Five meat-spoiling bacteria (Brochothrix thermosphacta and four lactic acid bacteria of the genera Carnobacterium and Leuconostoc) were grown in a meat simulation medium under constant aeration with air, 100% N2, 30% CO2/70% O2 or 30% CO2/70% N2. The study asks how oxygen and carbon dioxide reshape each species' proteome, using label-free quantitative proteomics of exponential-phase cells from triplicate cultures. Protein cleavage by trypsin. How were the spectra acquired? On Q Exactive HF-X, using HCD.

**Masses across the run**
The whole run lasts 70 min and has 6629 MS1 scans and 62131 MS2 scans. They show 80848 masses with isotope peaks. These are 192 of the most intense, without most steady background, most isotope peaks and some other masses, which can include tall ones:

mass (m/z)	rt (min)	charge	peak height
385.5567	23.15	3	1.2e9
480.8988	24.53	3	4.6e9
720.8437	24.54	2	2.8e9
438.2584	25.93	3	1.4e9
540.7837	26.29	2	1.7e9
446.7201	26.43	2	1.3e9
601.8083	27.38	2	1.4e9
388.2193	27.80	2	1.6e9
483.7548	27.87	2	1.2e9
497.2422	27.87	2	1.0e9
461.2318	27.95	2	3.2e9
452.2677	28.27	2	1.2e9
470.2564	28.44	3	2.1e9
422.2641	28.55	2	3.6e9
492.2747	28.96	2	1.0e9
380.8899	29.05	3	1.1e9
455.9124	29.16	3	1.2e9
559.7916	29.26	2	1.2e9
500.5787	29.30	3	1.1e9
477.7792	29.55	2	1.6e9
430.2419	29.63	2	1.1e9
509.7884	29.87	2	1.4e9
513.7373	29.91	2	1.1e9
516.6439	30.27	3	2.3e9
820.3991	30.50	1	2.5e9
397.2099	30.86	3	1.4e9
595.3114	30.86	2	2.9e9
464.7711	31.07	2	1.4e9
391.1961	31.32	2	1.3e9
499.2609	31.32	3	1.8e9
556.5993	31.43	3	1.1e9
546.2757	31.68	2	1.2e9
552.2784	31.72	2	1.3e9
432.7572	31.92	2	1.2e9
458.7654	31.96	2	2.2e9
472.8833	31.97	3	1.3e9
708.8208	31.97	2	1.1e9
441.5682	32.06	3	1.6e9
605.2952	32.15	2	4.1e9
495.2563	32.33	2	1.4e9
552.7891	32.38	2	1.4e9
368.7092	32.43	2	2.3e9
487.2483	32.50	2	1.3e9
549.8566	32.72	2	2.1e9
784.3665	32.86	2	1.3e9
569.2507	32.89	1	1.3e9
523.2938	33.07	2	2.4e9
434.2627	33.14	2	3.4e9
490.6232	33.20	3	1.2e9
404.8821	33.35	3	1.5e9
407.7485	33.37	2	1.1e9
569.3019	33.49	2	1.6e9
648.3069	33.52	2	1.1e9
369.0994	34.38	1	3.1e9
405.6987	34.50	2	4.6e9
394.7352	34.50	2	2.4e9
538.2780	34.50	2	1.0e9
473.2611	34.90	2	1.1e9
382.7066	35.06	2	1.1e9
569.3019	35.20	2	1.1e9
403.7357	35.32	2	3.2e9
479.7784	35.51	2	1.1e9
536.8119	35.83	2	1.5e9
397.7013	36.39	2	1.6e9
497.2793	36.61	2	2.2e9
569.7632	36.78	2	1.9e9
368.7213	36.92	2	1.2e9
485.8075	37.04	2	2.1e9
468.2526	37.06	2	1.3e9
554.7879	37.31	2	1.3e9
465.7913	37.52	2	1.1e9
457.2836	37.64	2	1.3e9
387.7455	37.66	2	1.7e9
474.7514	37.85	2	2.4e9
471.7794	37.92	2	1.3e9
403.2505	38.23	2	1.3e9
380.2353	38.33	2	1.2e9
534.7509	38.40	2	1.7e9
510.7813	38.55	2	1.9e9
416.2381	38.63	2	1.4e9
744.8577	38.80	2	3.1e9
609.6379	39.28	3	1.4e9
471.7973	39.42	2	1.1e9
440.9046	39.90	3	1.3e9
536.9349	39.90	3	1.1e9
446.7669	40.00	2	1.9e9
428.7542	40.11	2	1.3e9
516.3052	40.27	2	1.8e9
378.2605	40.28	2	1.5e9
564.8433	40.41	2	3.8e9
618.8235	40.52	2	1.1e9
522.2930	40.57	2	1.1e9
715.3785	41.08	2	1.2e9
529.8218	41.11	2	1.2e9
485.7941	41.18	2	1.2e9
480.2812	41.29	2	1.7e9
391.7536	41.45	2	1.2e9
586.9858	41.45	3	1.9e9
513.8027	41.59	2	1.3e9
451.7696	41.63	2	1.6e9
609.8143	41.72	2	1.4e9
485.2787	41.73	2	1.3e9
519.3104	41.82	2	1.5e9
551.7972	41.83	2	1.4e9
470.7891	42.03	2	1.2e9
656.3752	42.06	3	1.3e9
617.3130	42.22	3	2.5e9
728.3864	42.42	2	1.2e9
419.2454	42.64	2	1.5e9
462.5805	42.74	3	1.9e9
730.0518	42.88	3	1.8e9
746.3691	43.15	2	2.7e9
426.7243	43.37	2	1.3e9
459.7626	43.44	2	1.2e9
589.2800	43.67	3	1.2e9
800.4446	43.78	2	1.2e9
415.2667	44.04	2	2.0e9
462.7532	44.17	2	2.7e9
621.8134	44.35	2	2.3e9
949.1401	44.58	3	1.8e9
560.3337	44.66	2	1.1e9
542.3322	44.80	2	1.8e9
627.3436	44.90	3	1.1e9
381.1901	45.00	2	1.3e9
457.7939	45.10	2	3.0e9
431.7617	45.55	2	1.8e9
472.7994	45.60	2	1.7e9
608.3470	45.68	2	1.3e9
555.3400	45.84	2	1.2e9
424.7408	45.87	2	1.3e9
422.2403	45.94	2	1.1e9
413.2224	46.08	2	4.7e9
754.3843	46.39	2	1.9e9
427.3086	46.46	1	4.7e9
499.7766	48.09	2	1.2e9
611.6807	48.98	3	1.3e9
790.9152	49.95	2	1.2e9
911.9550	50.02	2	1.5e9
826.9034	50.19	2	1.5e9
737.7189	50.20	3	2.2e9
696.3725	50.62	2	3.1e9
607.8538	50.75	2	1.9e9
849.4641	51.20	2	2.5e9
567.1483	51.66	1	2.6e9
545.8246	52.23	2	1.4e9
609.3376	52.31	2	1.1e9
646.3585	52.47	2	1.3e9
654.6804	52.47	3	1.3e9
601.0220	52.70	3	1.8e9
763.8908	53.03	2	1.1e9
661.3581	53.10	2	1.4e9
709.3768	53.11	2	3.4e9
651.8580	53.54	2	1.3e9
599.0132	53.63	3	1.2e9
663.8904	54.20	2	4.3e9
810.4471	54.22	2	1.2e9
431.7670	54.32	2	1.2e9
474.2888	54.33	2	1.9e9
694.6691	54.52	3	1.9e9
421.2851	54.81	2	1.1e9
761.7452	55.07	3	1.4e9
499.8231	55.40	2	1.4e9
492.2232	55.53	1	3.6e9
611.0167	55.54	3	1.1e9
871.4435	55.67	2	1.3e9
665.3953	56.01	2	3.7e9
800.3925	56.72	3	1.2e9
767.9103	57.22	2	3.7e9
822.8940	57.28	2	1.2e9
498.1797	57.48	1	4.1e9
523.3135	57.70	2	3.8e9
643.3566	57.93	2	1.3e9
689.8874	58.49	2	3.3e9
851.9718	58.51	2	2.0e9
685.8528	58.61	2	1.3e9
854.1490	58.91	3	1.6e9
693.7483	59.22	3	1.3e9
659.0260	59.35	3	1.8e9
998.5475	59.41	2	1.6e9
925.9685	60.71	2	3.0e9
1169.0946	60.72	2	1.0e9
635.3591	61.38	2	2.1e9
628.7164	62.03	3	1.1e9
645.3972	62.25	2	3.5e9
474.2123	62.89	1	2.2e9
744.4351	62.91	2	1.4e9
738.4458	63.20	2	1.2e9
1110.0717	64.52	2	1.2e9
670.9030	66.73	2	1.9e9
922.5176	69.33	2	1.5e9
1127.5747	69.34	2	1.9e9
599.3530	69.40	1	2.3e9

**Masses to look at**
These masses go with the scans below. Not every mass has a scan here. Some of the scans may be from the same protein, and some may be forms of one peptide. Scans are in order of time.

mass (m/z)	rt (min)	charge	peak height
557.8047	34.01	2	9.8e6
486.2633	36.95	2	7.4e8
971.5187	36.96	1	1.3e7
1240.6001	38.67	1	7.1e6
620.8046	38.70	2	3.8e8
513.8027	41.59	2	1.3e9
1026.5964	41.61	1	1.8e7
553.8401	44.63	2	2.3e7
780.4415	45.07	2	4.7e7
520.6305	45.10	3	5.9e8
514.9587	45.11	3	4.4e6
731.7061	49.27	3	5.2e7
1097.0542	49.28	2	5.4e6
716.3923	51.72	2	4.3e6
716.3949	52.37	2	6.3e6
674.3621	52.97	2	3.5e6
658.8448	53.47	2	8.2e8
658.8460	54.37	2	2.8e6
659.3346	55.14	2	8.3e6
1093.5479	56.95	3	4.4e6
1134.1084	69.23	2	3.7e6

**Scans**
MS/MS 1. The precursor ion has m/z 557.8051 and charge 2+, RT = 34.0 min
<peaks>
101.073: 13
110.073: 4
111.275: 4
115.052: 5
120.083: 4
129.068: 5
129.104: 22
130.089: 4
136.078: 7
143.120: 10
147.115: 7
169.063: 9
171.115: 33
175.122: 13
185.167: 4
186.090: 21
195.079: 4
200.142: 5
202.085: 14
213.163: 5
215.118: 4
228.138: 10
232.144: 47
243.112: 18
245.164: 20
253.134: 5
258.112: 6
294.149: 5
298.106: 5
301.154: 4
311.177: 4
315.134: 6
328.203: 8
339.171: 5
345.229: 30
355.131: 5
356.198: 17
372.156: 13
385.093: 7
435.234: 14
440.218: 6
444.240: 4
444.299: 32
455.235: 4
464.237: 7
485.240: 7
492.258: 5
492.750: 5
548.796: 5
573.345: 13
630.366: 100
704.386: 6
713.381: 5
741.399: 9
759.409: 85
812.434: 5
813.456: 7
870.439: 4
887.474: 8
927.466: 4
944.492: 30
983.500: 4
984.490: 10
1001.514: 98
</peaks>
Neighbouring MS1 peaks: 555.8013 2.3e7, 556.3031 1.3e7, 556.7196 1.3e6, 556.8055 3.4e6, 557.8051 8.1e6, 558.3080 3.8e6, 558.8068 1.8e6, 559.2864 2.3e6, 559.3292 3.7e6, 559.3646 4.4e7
Proposed peptides:
1. IGGQEGEVIGR, probability 99%
Ions assigned:
y6 630.366
y10 1001.514
y7 759.409
y2 232.144
b2 171.115
y4 444.299
y3 345.229
y9 944.492
internal GQ 186.090
internal GGQ 243.112
b4 356.198
y8-H2O 2+ 435.234
y5 573.345
internal GGQE 372.156
immonium Q 101.073
y1 175.122
y10-NH3 984.490
a2 143.120
b3 228.138
y7-H2O 741.399
y8 887.474
y3-NH3 328.203
y9-NH3 2+ 464.237
b5 485.240
internal GQE 315.134
internal QE 258.112
internal VI 213.163
y10-H2O 2+ 492.258
a3 200.142
internal GG 115.052
b4-NH3 339.171
precursor-H2O 2+ 548.796
y10-NH3 2+ 492.750
internal VI-CO 185.167
y8-NH3 870.439
y10-H2O 983.500
y9-NH3 927.466
y2-NH3 215.118
y8 2+ 444.240

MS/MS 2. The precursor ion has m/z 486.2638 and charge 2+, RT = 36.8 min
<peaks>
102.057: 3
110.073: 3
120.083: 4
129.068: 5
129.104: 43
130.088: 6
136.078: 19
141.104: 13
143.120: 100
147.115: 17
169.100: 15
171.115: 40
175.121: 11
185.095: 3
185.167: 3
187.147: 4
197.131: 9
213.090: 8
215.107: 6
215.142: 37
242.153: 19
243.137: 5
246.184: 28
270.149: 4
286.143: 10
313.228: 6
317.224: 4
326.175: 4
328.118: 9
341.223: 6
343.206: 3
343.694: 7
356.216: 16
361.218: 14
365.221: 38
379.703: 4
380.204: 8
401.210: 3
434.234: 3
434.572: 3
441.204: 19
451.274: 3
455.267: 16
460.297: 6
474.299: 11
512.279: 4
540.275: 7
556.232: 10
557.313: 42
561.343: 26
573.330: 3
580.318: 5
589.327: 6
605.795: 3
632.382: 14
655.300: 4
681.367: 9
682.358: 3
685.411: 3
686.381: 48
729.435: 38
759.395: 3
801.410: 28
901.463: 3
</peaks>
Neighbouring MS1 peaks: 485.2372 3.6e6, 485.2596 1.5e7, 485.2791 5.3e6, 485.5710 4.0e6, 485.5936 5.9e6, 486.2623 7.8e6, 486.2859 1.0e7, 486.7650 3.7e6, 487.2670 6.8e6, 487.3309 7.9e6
Proposed peptides:
1. AVDPDIDVK, probability 99%
Ions assigned:
a2 143.120
y6 686.381
y1-H2O 129.104
b2 171.115
y7 801.410
y2 246.184
internal DPDI 441.204
y1 147.115
y4 474.299
b3 286.143
internal DPD 328.118
y6 2+ 343.694
internal PDIDV 540.275
y1-NH3 130.088
y5 589.327
internal PDI 326.175
y7 2+ 401.210
y3-H2O 343.206
Looks chimeric with: EIPATVVSR/2 at m/z 486.29, with y1 175.121, b2 243.137, y4 460.297, b5 512.279, y5 561.343, y6 632.382, y7 729.435

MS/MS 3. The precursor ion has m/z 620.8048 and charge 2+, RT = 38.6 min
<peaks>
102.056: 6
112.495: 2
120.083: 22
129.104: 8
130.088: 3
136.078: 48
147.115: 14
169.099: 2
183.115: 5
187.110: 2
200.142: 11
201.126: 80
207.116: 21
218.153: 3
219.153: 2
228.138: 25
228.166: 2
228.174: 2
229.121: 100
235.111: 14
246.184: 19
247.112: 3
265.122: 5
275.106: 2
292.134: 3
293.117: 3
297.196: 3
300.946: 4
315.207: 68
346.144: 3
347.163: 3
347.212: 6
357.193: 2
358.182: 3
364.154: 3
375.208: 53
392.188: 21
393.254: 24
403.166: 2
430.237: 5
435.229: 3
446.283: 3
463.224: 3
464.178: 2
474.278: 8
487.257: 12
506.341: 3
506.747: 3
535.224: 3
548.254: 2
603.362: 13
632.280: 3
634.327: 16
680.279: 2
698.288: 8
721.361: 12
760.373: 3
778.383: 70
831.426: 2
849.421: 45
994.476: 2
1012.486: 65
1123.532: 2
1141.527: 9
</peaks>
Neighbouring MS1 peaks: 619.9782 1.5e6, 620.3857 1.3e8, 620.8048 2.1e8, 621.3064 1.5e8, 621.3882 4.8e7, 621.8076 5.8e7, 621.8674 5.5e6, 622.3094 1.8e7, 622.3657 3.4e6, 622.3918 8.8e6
Proposed peptides:
1. VEYAGSFGDPAK, probability 99%
Ions assigned:
b2 229.121
a2 201.126
y8 778.383
y3 315.207
y10 1012.486
immonium Y 136.078
y9 849.421
immonium F 120.083
internal YA-CO 207.116
b3 392.188
y6 634.327
internal YA 235.111
y1 147.115
y5 487.257
y7 721.361
y2-H2O 200.142
y11 1141.527
y1-H2O 129.104
immonium E 102.056
internal EY-CO 265.122
y4 430.237
y3-H2O 297.196
y1-NH3 130.088
y10 2+ 506.747
y2 218.153
internal EYA-H2O 346.144
internal EY 293.117
internal EYA 364.154
y8-H2O 760.373
internal YAG 292.134
a4 435.229
b4 463.224
internal PA 169.099
internal EY-H2O 275.106
y10-H2O 994.476

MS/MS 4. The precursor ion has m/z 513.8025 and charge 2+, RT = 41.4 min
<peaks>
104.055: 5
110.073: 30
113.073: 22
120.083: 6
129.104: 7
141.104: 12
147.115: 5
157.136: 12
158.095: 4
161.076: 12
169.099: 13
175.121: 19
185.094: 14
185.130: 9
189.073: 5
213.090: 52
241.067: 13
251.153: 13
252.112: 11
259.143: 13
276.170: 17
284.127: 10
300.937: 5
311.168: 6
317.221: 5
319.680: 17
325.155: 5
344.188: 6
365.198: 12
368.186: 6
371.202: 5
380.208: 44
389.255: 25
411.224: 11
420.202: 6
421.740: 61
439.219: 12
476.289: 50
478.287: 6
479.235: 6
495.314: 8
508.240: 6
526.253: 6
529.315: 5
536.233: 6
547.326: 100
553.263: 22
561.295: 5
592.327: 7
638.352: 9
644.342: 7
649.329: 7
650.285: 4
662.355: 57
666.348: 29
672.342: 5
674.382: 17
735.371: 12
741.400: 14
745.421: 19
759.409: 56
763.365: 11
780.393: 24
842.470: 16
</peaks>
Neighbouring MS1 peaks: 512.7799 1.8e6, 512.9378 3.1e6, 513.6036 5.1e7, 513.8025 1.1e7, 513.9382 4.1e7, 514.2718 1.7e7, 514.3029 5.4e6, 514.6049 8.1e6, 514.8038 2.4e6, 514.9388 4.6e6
Proposed peptides:
1. IAPALEDVAK, probability 90%
Ions assigned:
y8 2+ 421.740
y7 745.421
y6 674.382
y8 842.470
a2 157.136
b2 185.130
y1-H2O 129.104
y3 317.221
y1 147.115
y5 561.295
Looks chimeric with: GMLHNLNPDASITR/3 at m/z 513.60, with y1 175.121, b2 189.073, y2 276.170, y3 389.255, b4 439.219, y4 476.289, y5 547.326, b5 553.263, y6 662.355, b6 666.348, y7 759.409, b7 780.393

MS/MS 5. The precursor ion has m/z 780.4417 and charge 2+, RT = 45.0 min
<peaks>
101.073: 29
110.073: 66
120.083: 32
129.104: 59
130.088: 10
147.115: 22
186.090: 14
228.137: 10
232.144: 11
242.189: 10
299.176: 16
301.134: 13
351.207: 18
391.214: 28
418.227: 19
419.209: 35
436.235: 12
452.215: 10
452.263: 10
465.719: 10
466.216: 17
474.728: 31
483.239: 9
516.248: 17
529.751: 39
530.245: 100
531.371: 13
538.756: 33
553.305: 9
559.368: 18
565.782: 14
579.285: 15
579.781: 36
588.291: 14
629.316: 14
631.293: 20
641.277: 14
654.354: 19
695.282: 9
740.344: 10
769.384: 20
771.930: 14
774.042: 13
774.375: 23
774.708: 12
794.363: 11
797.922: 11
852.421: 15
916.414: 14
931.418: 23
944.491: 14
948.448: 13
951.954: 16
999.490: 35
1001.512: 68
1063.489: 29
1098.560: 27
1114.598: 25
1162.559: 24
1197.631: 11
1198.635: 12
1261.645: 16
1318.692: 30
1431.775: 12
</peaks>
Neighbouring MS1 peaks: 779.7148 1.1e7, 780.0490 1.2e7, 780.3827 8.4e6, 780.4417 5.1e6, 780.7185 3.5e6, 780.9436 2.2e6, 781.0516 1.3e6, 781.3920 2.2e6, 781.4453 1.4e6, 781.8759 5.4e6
Compared with scan 1, the neutral mass is about 445.27 Da heavier. Shared peaks include scan 1's y2, y9 and y10.
Proposed peptides:
1. KLGFIGGQEGEVIGR, probability 99%
Ions assigned:
y10 1001.512
immonium F 120.083
y13 1318.692
immonium Q 101.073
b11-H2O 1098.560
y11 1114.598
b5 559.368
precursor-NH3 2+ 771.930
y9 944.491
a5 531.371
b12-H2O M+1 1198.635
y14 1431.775
b12-H2O 1197.631
y2 232.144
internal IGG 228.137
b2 242.189
Looks chimeric with: QGIHPDYHQVVFM(+15.99)DTTTGFK/3 at m/z 779.71, with y1 147.115, b2 186.090, b3 299.176, y3 351.207, b4 436.235, y5 553.305, y6 654.354, y7 769.384, y8 916.414, b8 948.448, y9 1063.489, y10 1162.559

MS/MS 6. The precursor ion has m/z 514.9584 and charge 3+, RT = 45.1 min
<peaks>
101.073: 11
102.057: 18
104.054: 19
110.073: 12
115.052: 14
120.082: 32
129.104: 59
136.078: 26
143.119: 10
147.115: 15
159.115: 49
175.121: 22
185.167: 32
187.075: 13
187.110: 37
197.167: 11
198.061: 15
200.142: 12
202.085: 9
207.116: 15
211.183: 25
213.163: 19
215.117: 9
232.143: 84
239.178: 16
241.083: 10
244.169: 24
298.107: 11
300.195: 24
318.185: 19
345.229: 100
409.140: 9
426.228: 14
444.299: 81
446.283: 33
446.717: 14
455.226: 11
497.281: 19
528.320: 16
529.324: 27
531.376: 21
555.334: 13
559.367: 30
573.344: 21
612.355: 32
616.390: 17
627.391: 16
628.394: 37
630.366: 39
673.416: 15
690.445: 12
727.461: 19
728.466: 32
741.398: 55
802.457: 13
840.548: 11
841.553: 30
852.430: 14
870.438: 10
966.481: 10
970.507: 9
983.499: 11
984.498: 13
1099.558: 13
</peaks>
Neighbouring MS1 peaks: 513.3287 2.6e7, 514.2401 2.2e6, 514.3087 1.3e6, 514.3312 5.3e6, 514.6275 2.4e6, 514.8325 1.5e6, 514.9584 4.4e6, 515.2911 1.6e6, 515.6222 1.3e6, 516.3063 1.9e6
Proposed peptides:
1. KLGFIGGQ(-17.03)EGEVIGR, probability 35%
Ions assigned:
y3 345.229
y2 232.143
y4 444.299
y7-H2O 741.398
y6 630.366
b4 446.283
internal VI-CO 185.167
y6-H2O 612.355
immonium F 120.082
b5 559.367
y1 175.121
a5 531.376
y5 573.344
internal VI 213.163
internal LGF 318.185
immonium E 102.057
b6 616.390
b7 673.416
y8-H2O 852.430
internal GG 115.052
y5-H2O 555.334
b11 1099.558
internal EG 187.075
y9-H2O 2+ 455.226
internal GQ(-17.03)E 298.107
y10-H2O 966.481
y8 870.438
internal Q(-17.03)E 241.083
b10 970.507
y2-NH3 215.117

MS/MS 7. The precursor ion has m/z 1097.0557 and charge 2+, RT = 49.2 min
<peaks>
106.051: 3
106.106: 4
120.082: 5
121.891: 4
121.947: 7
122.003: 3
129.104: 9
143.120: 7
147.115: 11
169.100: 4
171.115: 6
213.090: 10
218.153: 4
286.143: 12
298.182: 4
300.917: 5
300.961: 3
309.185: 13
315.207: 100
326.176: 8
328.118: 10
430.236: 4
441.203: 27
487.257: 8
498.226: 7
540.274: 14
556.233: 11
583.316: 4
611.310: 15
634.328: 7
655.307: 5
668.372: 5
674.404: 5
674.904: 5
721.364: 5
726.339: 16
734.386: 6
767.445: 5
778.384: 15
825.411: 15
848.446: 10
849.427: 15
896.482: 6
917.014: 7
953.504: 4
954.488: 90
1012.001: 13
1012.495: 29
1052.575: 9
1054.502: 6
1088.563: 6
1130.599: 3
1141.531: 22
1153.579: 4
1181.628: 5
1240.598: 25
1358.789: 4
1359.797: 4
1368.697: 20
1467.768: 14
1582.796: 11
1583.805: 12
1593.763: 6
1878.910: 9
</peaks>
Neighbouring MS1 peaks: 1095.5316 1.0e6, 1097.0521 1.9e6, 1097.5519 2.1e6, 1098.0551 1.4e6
Compared with scan 3, this peptide measures about 952.50 Da heavier. Recurring here: scan 3's y4, y5, y6, y7, y8, y9, y10 and y11. Moved by the same mass: scan 3's b2 to 1181.628 (b11 here).
Proposed peptides:
1. AVDPDIDVKVEYAGSFGDPAK, probability 99%
Ions assigned:
y3 315.207
y18 2+ 954.488
y10 1012.495
internal DPDI 441.203
y12 1240.598
y11 1141.531
y13 1368.697
b7 726.339
y8 778.384
b6 611.310
y9 849.427
b8 825.411
internal PDIDV 540.274
y14 1467.768
y19 2+ 1012.001
b3 286.143
y15 M+1 1583.805
y15 1582.796
y1 147.115
internal DPD 328.118
y16 2+ 848.446
internal DP 213.090
y1-H2O 129.104
b18 1878.910
b10 1052.575
internal PDI 326.176
y5 487.257
a2 143.120
y6 634.328
b5 498.226
b2 171.115
y14 2+ 734.386
b11 1181.628
internal PDIDVK 668.372
y7 721.364
immonium F 120.082
y2 218.153
b9 953.504
internal PA 169.100
y4 430.236
a6 583.316
y3-NH3 298.182

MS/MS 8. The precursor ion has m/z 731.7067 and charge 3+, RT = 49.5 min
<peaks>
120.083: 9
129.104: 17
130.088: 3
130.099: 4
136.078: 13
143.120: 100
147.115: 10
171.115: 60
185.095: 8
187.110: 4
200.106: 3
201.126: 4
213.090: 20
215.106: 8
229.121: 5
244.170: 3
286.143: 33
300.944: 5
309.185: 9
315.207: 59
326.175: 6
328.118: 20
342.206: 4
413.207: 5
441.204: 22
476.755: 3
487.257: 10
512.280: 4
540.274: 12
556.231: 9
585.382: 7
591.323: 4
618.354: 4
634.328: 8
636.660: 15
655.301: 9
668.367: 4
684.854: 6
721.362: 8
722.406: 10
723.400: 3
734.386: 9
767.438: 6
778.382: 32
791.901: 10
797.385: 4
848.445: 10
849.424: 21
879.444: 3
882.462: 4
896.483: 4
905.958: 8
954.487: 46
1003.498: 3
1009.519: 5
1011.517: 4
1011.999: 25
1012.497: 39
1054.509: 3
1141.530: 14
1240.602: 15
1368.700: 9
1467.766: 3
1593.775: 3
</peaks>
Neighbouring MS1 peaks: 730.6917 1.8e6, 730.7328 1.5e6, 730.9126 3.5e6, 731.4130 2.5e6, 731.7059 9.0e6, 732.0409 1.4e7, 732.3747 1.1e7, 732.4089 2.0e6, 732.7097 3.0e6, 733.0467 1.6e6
Same neutral mass as scan 7, in a different charge state and at about the same time. The peaks in common include that scan's y11, y12, y13, y14, y14 2+, y16 2+, y18 2+ and y19 2+.
Proposed peptides:
1. AVDPDIDVKVEYAGSFGDPAK, probability 99%
Ions assigned:
a2 143.120
b2 171.115
y3 315.207
y18 2+ 954.487
y19 2+ M+1 1012.497
b3 286.143
y8 778.382
y19 2+ 1011.999
internal DPDI 441.204
y9 849.424
internal DPD 328.118
internal DP 213.090
y1-H2O 129.104
y18 3+ 636.660
y12 1240.602
y11 1141.530
immonium Y 136.078
internal PDIDV 540.274
y16 2+ 848.445
y15 2+ 791.901
y1 147.115
y5 487.257
immonium F 120.083
y14 2+ 734.386
y13 1368.700
y6 634.328
internal VD 215.106
internal DP-CO 185.095
y7 721.362
y17 2+ 905.958
internal PDI 326.175
y13 2+ 684.854
y4-NH3 413.207
internal DI 229.121
y2-NH3 201.126
internal PDIDVK 668.367
internal VD-CO 187.110
y1-NH3 130.088
y14 1467.766

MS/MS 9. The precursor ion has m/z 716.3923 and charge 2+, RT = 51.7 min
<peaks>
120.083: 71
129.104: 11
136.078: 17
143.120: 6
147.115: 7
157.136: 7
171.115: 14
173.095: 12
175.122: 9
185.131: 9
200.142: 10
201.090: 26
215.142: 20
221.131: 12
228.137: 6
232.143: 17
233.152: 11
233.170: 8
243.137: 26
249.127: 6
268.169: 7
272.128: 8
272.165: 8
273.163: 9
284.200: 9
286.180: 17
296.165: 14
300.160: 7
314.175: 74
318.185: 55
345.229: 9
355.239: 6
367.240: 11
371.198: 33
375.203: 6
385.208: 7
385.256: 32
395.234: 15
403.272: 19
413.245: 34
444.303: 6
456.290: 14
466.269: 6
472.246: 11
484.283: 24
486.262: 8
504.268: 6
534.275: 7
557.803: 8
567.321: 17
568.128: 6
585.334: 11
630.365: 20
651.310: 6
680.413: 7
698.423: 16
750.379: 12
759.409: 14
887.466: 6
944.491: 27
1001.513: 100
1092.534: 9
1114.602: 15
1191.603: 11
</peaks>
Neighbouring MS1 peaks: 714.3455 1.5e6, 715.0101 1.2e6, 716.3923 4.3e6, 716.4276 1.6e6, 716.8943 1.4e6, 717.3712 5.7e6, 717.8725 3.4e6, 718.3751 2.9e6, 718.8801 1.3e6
Relative to scan 5, this peptide measures about 128.10 Da lighter. Shared peaks include that scan's y2, y9, y10 and y11.
Proposed peptides:
1. LGFIGGQEGEVIGR, probability 99%
Ions assigned:
y10 1001.513
immonium F 120.083
b3 318.185
y9 944.491
y6 630.365
y2 232.143
y11 1114.602
b2 171.115
y7 759.409
y1 175.122
y3 345.229
y11 2+ 557.803
internal IGG 228.137
y8 887.466
y4 444.303
a2 143.120
Looks chimeric with: IEVDNIVM(+15.99)EEVK/2 at m/z 717.37, with y1 147.115, b2 243.137, y5 651.310, y6 750.379, y9 1092.534, y10 1191.603

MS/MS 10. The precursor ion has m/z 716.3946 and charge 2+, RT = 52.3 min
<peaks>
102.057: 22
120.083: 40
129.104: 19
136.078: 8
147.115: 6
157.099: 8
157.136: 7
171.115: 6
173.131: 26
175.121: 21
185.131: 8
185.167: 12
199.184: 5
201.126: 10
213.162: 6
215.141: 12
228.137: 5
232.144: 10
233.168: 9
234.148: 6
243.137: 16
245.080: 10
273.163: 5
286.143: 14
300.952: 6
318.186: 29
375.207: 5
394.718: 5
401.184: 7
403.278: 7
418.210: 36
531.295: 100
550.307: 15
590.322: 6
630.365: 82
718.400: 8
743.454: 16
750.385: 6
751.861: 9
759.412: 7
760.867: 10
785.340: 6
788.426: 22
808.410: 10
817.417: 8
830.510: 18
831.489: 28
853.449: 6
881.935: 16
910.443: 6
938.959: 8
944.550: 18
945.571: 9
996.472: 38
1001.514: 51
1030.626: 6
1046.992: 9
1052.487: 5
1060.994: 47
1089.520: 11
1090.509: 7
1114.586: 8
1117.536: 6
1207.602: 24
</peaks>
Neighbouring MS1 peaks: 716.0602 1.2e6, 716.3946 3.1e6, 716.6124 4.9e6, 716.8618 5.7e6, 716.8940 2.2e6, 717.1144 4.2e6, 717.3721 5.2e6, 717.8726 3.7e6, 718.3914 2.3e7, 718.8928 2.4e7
The same precursor as scan 9. Recurring here: that scan's b2, b3, y1, y2, y6, y7 and y10.
Proposed peptides:
1. LGFIGGQEGEVIGR, probability 99%
Ions assigned:
y6 630.365
y10 1001.514
immonium F 120.083
b3 318.186
immonium E 102.057
y1 175.121
y2 232.144
y7 759.412
b2 171.115
internal IGG 228.137
internal GFIG 375.207
Looks chimeric with: GVEVWLDRDHPESIEGGDELVLNER/4 at m/z 716.61, with b2 157.099, b3 286.143, y3 418.210, y4 531.295, y6 743.454, b10 1207.602

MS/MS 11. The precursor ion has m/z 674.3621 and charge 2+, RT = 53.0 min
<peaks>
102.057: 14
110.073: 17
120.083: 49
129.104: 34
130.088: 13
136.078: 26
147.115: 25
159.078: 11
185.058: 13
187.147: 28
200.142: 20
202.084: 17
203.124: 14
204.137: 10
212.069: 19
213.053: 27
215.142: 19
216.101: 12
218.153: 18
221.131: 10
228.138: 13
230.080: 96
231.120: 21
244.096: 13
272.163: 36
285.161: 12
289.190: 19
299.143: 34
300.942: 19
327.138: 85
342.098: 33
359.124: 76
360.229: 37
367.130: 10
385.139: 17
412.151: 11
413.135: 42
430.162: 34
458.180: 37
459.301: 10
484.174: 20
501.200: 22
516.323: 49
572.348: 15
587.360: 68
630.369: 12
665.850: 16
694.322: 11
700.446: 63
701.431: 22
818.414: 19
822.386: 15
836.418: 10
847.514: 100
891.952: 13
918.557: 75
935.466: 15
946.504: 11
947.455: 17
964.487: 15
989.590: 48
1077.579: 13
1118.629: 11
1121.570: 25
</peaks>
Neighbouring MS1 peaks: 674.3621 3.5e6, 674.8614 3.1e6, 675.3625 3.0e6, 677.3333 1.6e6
Proposed peptides:
1. DNEAAFLAGVAAAK, probability 90%
Ions assigned:
y9 847.514
b2 230.080
b3 359.124
y10 918.557
y7 587.360
y8 700.446
y6 516.323
immonium F 120.083
y11 989.590
b4-NH3 413.135
y4 360.229
y3-NH3 272.163
y1-H2O 129.104
b4 430.162
b3-NH3 342.098
b2-NH3 213.053
y1 147.115
b5 501.200
y2-H2O 200.142
b5-NH3 484.174
y3 289.190
b2-H2O 212.069
y2 218.153
a2 202.084
precursor-NH3 2+ 665.850
immonium E 102.057
internal NE 244.096
y1-NH3 130.088
internal NE-CO 216.101
b4-H2O 412.151
y12 1118.629
y5 459.301
Looks chimeric with: QVSVIQAFEDGR/2 at m/z 674.86, with b2 228.138, y6 694.322, y7 822.386, y8 935.466, y10 1121.570

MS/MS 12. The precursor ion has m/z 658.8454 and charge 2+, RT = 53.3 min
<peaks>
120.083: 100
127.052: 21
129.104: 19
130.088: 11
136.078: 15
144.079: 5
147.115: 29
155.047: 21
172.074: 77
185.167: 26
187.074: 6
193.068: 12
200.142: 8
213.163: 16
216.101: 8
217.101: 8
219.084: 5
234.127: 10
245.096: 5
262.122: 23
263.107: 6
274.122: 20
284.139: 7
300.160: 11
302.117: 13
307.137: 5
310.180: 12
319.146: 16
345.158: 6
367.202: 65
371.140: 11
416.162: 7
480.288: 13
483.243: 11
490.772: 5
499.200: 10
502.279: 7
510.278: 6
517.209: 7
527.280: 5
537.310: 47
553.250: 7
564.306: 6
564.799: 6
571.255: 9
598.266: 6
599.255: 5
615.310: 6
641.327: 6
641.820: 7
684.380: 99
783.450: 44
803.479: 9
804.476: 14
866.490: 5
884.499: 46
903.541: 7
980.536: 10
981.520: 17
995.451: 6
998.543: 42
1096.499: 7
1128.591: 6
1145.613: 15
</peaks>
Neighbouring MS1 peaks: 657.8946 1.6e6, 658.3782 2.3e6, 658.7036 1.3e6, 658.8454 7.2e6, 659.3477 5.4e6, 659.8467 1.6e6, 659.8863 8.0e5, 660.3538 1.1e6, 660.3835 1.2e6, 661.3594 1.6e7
Proposed peptides:
1. GNFNTVFGIGYK, probability 99%
Ions assigned:
immonium F 120.083
y6 684.380
b2 172.074
y3 367.202
y5 537.310
y8 884.499
y7 783.450
y9 998.543
y1 147.115
internal NF 262.122
b2-NH3 155.047
y1-H2O 129.104
y9-NH3 981.520
b3 319.146
immonium Y 136.078
y10 1145.613
y4 480.288
b3-NH3 302.117
y2 310.180
y1-NH3 130.088
internal NF-CO 234.127
y9-H2O 980.536
internal NT 216.101
b4-NH3 416.162
b5-NH3 517.209
y10-NH3 1128.591
y10-H2O 2+ 564.306
y10-NH3 2+ 564.799
y8-H2O 866.490
a2 144.079
y9-H2O 2+ 490.772

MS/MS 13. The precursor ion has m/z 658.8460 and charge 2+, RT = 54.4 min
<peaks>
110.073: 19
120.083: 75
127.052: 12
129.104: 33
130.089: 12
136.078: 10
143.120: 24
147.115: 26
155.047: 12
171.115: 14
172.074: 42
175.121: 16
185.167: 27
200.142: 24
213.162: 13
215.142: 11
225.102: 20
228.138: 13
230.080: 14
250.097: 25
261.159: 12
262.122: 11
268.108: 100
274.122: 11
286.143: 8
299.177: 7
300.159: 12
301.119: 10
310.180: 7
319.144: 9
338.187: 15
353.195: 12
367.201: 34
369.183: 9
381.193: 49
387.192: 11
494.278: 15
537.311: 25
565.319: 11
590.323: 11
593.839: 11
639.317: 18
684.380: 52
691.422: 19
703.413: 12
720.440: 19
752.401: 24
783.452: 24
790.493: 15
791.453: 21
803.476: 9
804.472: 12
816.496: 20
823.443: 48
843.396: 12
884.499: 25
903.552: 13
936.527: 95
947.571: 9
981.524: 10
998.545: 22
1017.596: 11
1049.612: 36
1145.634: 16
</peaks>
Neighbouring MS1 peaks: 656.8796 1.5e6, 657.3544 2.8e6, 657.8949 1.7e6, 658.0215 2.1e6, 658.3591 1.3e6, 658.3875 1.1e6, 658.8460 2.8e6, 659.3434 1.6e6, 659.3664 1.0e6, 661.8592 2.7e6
The same precursor as scan 12. Shared peaks include scan 12's y1, y2, y3, y5, y6, y7, y8 and y9.
Proposed peptides:
1. GNFNTVFGIGYK, probability 99%
Ions assigned:
immonium F 120.083
y6 684.380
b2 172.074
y3 367.201
y1-H2O 129.104
y1 147.115
y8 884.499
y5 537.311
y7 783.452
y9 998.545
internal GIG 228.138
y1-NH3 130.089
b2-NH3 155.047
immonium Y 136.078
y9-NH3 981.524
b3 319.144
y2 310.180

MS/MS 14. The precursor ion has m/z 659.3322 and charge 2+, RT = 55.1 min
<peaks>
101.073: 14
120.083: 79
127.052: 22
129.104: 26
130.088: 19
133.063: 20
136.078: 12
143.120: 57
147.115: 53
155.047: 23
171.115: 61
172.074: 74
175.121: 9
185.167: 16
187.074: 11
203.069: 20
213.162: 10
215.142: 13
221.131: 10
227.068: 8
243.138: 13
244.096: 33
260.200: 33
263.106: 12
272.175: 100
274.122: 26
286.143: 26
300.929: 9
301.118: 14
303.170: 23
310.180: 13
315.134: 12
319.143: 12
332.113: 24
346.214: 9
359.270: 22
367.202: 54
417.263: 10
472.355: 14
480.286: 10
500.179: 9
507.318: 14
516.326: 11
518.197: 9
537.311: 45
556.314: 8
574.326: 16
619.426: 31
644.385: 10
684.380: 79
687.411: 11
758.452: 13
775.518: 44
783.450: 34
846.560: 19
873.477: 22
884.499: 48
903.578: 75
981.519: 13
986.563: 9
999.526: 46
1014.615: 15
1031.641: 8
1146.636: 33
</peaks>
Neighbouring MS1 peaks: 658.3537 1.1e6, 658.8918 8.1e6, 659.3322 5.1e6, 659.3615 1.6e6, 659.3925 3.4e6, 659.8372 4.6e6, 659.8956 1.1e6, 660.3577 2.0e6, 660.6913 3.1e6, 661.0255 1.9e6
Compared with scan 13, this peptide measures about 0.97 Da heavier. The peaks in common include scan 13's b3, y1, y2, y3, y5, y6, y7 and y8. Shifted by that mass: scan 13's y9 to 999.526.
Proposed peptides:
1. GNFN(+0.98)TVFGIGYK, probability 99%
Ions assigned:
y6 684.380
immonium F 120.083
b2 172.074
y3 367.202
y1 147.115
y8 884.499
y9 999.526
y5 537.311
y7 783.450
y1-H2O 129.104
b2-NH3 155.047
y1-NH3 130.088
y2 310.180
y9-H2O 981.519
immonium Y 136.078
b3 319.143
y4 480.286
b5-NH3 518.197

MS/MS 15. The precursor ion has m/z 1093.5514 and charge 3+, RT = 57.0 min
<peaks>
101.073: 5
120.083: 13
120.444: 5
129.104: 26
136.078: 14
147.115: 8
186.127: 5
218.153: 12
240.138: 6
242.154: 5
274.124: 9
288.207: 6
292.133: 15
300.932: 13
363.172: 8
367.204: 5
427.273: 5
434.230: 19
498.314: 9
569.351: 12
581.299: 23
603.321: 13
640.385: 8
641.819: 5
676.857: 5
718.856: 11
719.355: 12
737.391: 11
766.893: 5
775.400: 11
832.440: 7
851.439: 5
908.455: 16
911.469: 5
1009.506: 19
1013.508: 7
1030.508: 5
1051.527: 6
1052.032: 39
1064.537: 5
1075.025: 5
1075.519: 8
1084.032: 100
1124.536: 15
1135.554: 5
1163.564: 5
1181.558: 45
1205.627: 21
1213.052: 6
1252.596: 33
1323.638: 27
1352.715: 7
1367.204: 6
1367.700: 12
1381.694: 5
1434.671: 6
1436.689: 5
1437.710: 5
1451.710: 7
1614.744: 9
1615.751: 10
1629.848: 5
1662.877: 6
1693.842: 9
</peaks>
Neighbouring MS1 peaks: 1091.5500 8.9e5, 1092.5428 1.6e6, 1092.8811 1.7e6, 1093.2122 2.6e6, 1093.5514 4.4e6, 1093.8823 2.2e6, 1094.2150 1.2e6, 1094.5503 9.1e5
Proposed peptides:
1. GKQLAAAM(+15.99)YNSGIDIIYQAAGDTGNGVFSEAK isolated at M+2, probability 98%
Ions assigned:
y12 1181.558
y13 1252.596
y14 1323.638
y1-H2O 129.104
y5 581.299
y10 1009.506
y4 434.230
y9 908.455
y11 1124.536
internal YQ 292.133
immonium Y 136.078
immonium F 120.083
b14 2+ M+1 719.355
y2 218.153
b6 569.351
b14 2+ 718.856
y7 737.391
b15 2+ 775.400
y16 M+1 1615.751
b5 498.314
y16 1614.744
y1 147.115
internal YQA 363.172
b7 640.385
y15 1451.710
b16 1662.877
y15-NH3 1434.671
y8 851.439
b4 427.273
b2 186.127
b10 1064.537
b15-NH3 2+ 766.893
immonium Q 101.073
internal QL 242.154
y12-H2O 1163.564
b14 1436.689

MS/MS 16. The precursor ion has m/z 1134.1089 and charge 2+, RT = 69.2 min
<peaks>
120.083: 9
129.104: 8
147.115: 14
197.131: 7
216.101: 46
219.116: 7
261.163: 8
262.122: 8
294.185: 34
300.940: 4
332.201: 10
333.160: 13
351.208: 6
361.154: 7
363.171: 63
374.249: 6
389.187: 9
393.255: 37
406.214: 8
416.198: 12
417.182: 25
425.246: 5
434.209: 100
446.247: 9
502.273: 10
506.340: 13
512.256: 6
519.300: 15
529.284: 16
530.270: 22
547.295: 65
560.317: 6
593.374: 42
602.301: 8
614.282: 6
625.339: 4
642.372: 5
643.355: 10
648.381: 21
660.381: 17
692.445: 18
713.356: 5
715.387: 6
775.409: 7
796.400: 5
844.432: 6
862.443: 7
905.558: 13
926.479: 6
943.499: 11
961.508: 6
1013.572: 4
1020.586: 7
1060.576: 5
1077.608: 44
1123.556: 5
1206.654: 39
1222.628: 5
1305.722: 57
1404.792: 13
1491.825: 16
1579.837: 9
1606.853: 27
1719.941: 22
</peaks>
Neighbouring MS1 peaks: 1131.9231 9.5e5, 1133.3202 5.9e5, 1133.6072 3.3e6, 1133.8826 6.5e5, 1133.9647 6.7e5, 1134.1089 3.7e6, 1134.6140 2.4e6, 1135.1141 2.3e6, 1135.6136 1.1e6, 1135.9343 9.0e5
Proposed peptides:
1. TNFAIIDSVVEGDNVVSIVFK isolated at M+1, probability 90%
Ions assigned:
b4 434.209
b5 547.295
b3 363.171
y12 1305.722
b2 216.101
y10 1077.608
y5 593.374
y11 1206.654
y3 393.255
y2 294.185
y15 1606.853
b4-NH3 417.182
y16 1719.941
b5-NH3 530.270
y6 692.445
b6 660.381
y14 1491.825
b5-H2O 529.284
a5 519.300
y1 147.115
y8 905.558
y13 1404.792
internal NFA 333.160
y4 506.340
b4-H2O 416.198
b9-H2O 943.499
b6-NH3 643.355
internal FAI 332.201
immonium F 120.083
internal NFAI 446.247
y1-H2O 129.104
a4 406.214
internal NF 262.122
b8 862.443
y9 1020.586
b7 775.409
internal FA 219.116
b9 961.508
b8-H2O 844.432
b10 1060.576
b6-H2O 642.372

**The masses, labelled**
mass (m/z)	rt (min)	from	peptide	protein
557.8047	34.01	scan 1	IGGQEGEVIGR	BMP family protein (A0AAW9JUP6)
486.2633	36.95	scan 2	AVDPDIDVK	BMP family protein (A0AAW9JUP6)
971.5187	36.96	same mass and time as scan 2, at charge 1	AVDPDIDVK	BMP family protein (A0AAW9JUP6)
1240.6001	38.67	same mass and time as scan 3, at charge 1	VEYAGSFGDPAK	BMP family protein (A0AAW9JUP6)
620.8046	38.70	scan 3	VEYAGSFGDPAK	BMP family protein (A0AAW9JUP6)
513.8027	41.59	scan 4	IAPALEDVAK	BMP family protein (A0AAW9JUP6)
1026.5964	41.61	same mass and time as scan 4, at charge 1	IAPALEDVAK	BMP family protein (A0AAW9JUP6)
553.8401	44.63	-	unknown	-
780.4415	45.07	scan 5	KLGFIGGQEGEVIGR	BMP family protein (A0AAW9JUP6)
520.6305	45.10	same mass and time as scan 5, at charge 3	KLGFIGGQEGEVIGR	BMP family protein (A0AAW9JUP6)
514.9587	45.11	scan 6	KLGFIGGQ(-17.03)EGEVIGR (only a guess)	BMP family protein (A0AAW9JUP6), if the peptide is right
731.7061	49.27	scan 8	AVDPDIDVKVEYAGSFGDPAK	BMP family protein (A0AAW9JUP6)
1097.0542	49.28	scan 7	AVDPDIDVKVEYAGSFGDPAK	BMP family protein (A0AAW9JUP6)
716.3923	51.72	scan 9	LGFIGGQEGEVIGR	BMP family protein (A0AAW9JUP6)
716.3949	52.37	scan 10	LGFIGGQEGEVIGR	BMP family protein (A0AAW9JUP6)
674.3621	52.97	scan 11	DNEAAFLAGVAAAK	BMP family protein (A0AAW9JUP6)
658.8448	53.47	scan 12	GNFNTVFGIGYK	BMP family protein (A0AAW9JUP6)
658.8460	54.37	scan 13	GNFNTVFGIGYK	BMP family protein (A0AAW9JUP6)
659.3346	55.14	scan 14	GNFN(+0.98)TVFGIGYK	BMP family protein (A0AAW9JUP6)
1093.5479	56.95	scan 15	GKQLAAAM(+15.99)YNSGIDIIYQAAGDTGNGVFSEAK isolated at M+2	BMP family protein (A0AAW9JUP6)
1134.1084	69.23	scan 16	TNFAIIDSVVEGDNVVSIVFK isolated at M+1	BMP family protein (A0AAW9JUP6)

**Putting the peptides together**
- Scans 1, 2, 3, 4, 5, 7, 8, 9, 10, 11, 12, 13, 14, 15 and 16: 11 peptides of BMP family protein (RAK27_06530, A0AAW9JUP6). These scans cover residues 103-124, 129-163, 169-183 and 194-246 of its 350 residues. Scan 6 may belong here too.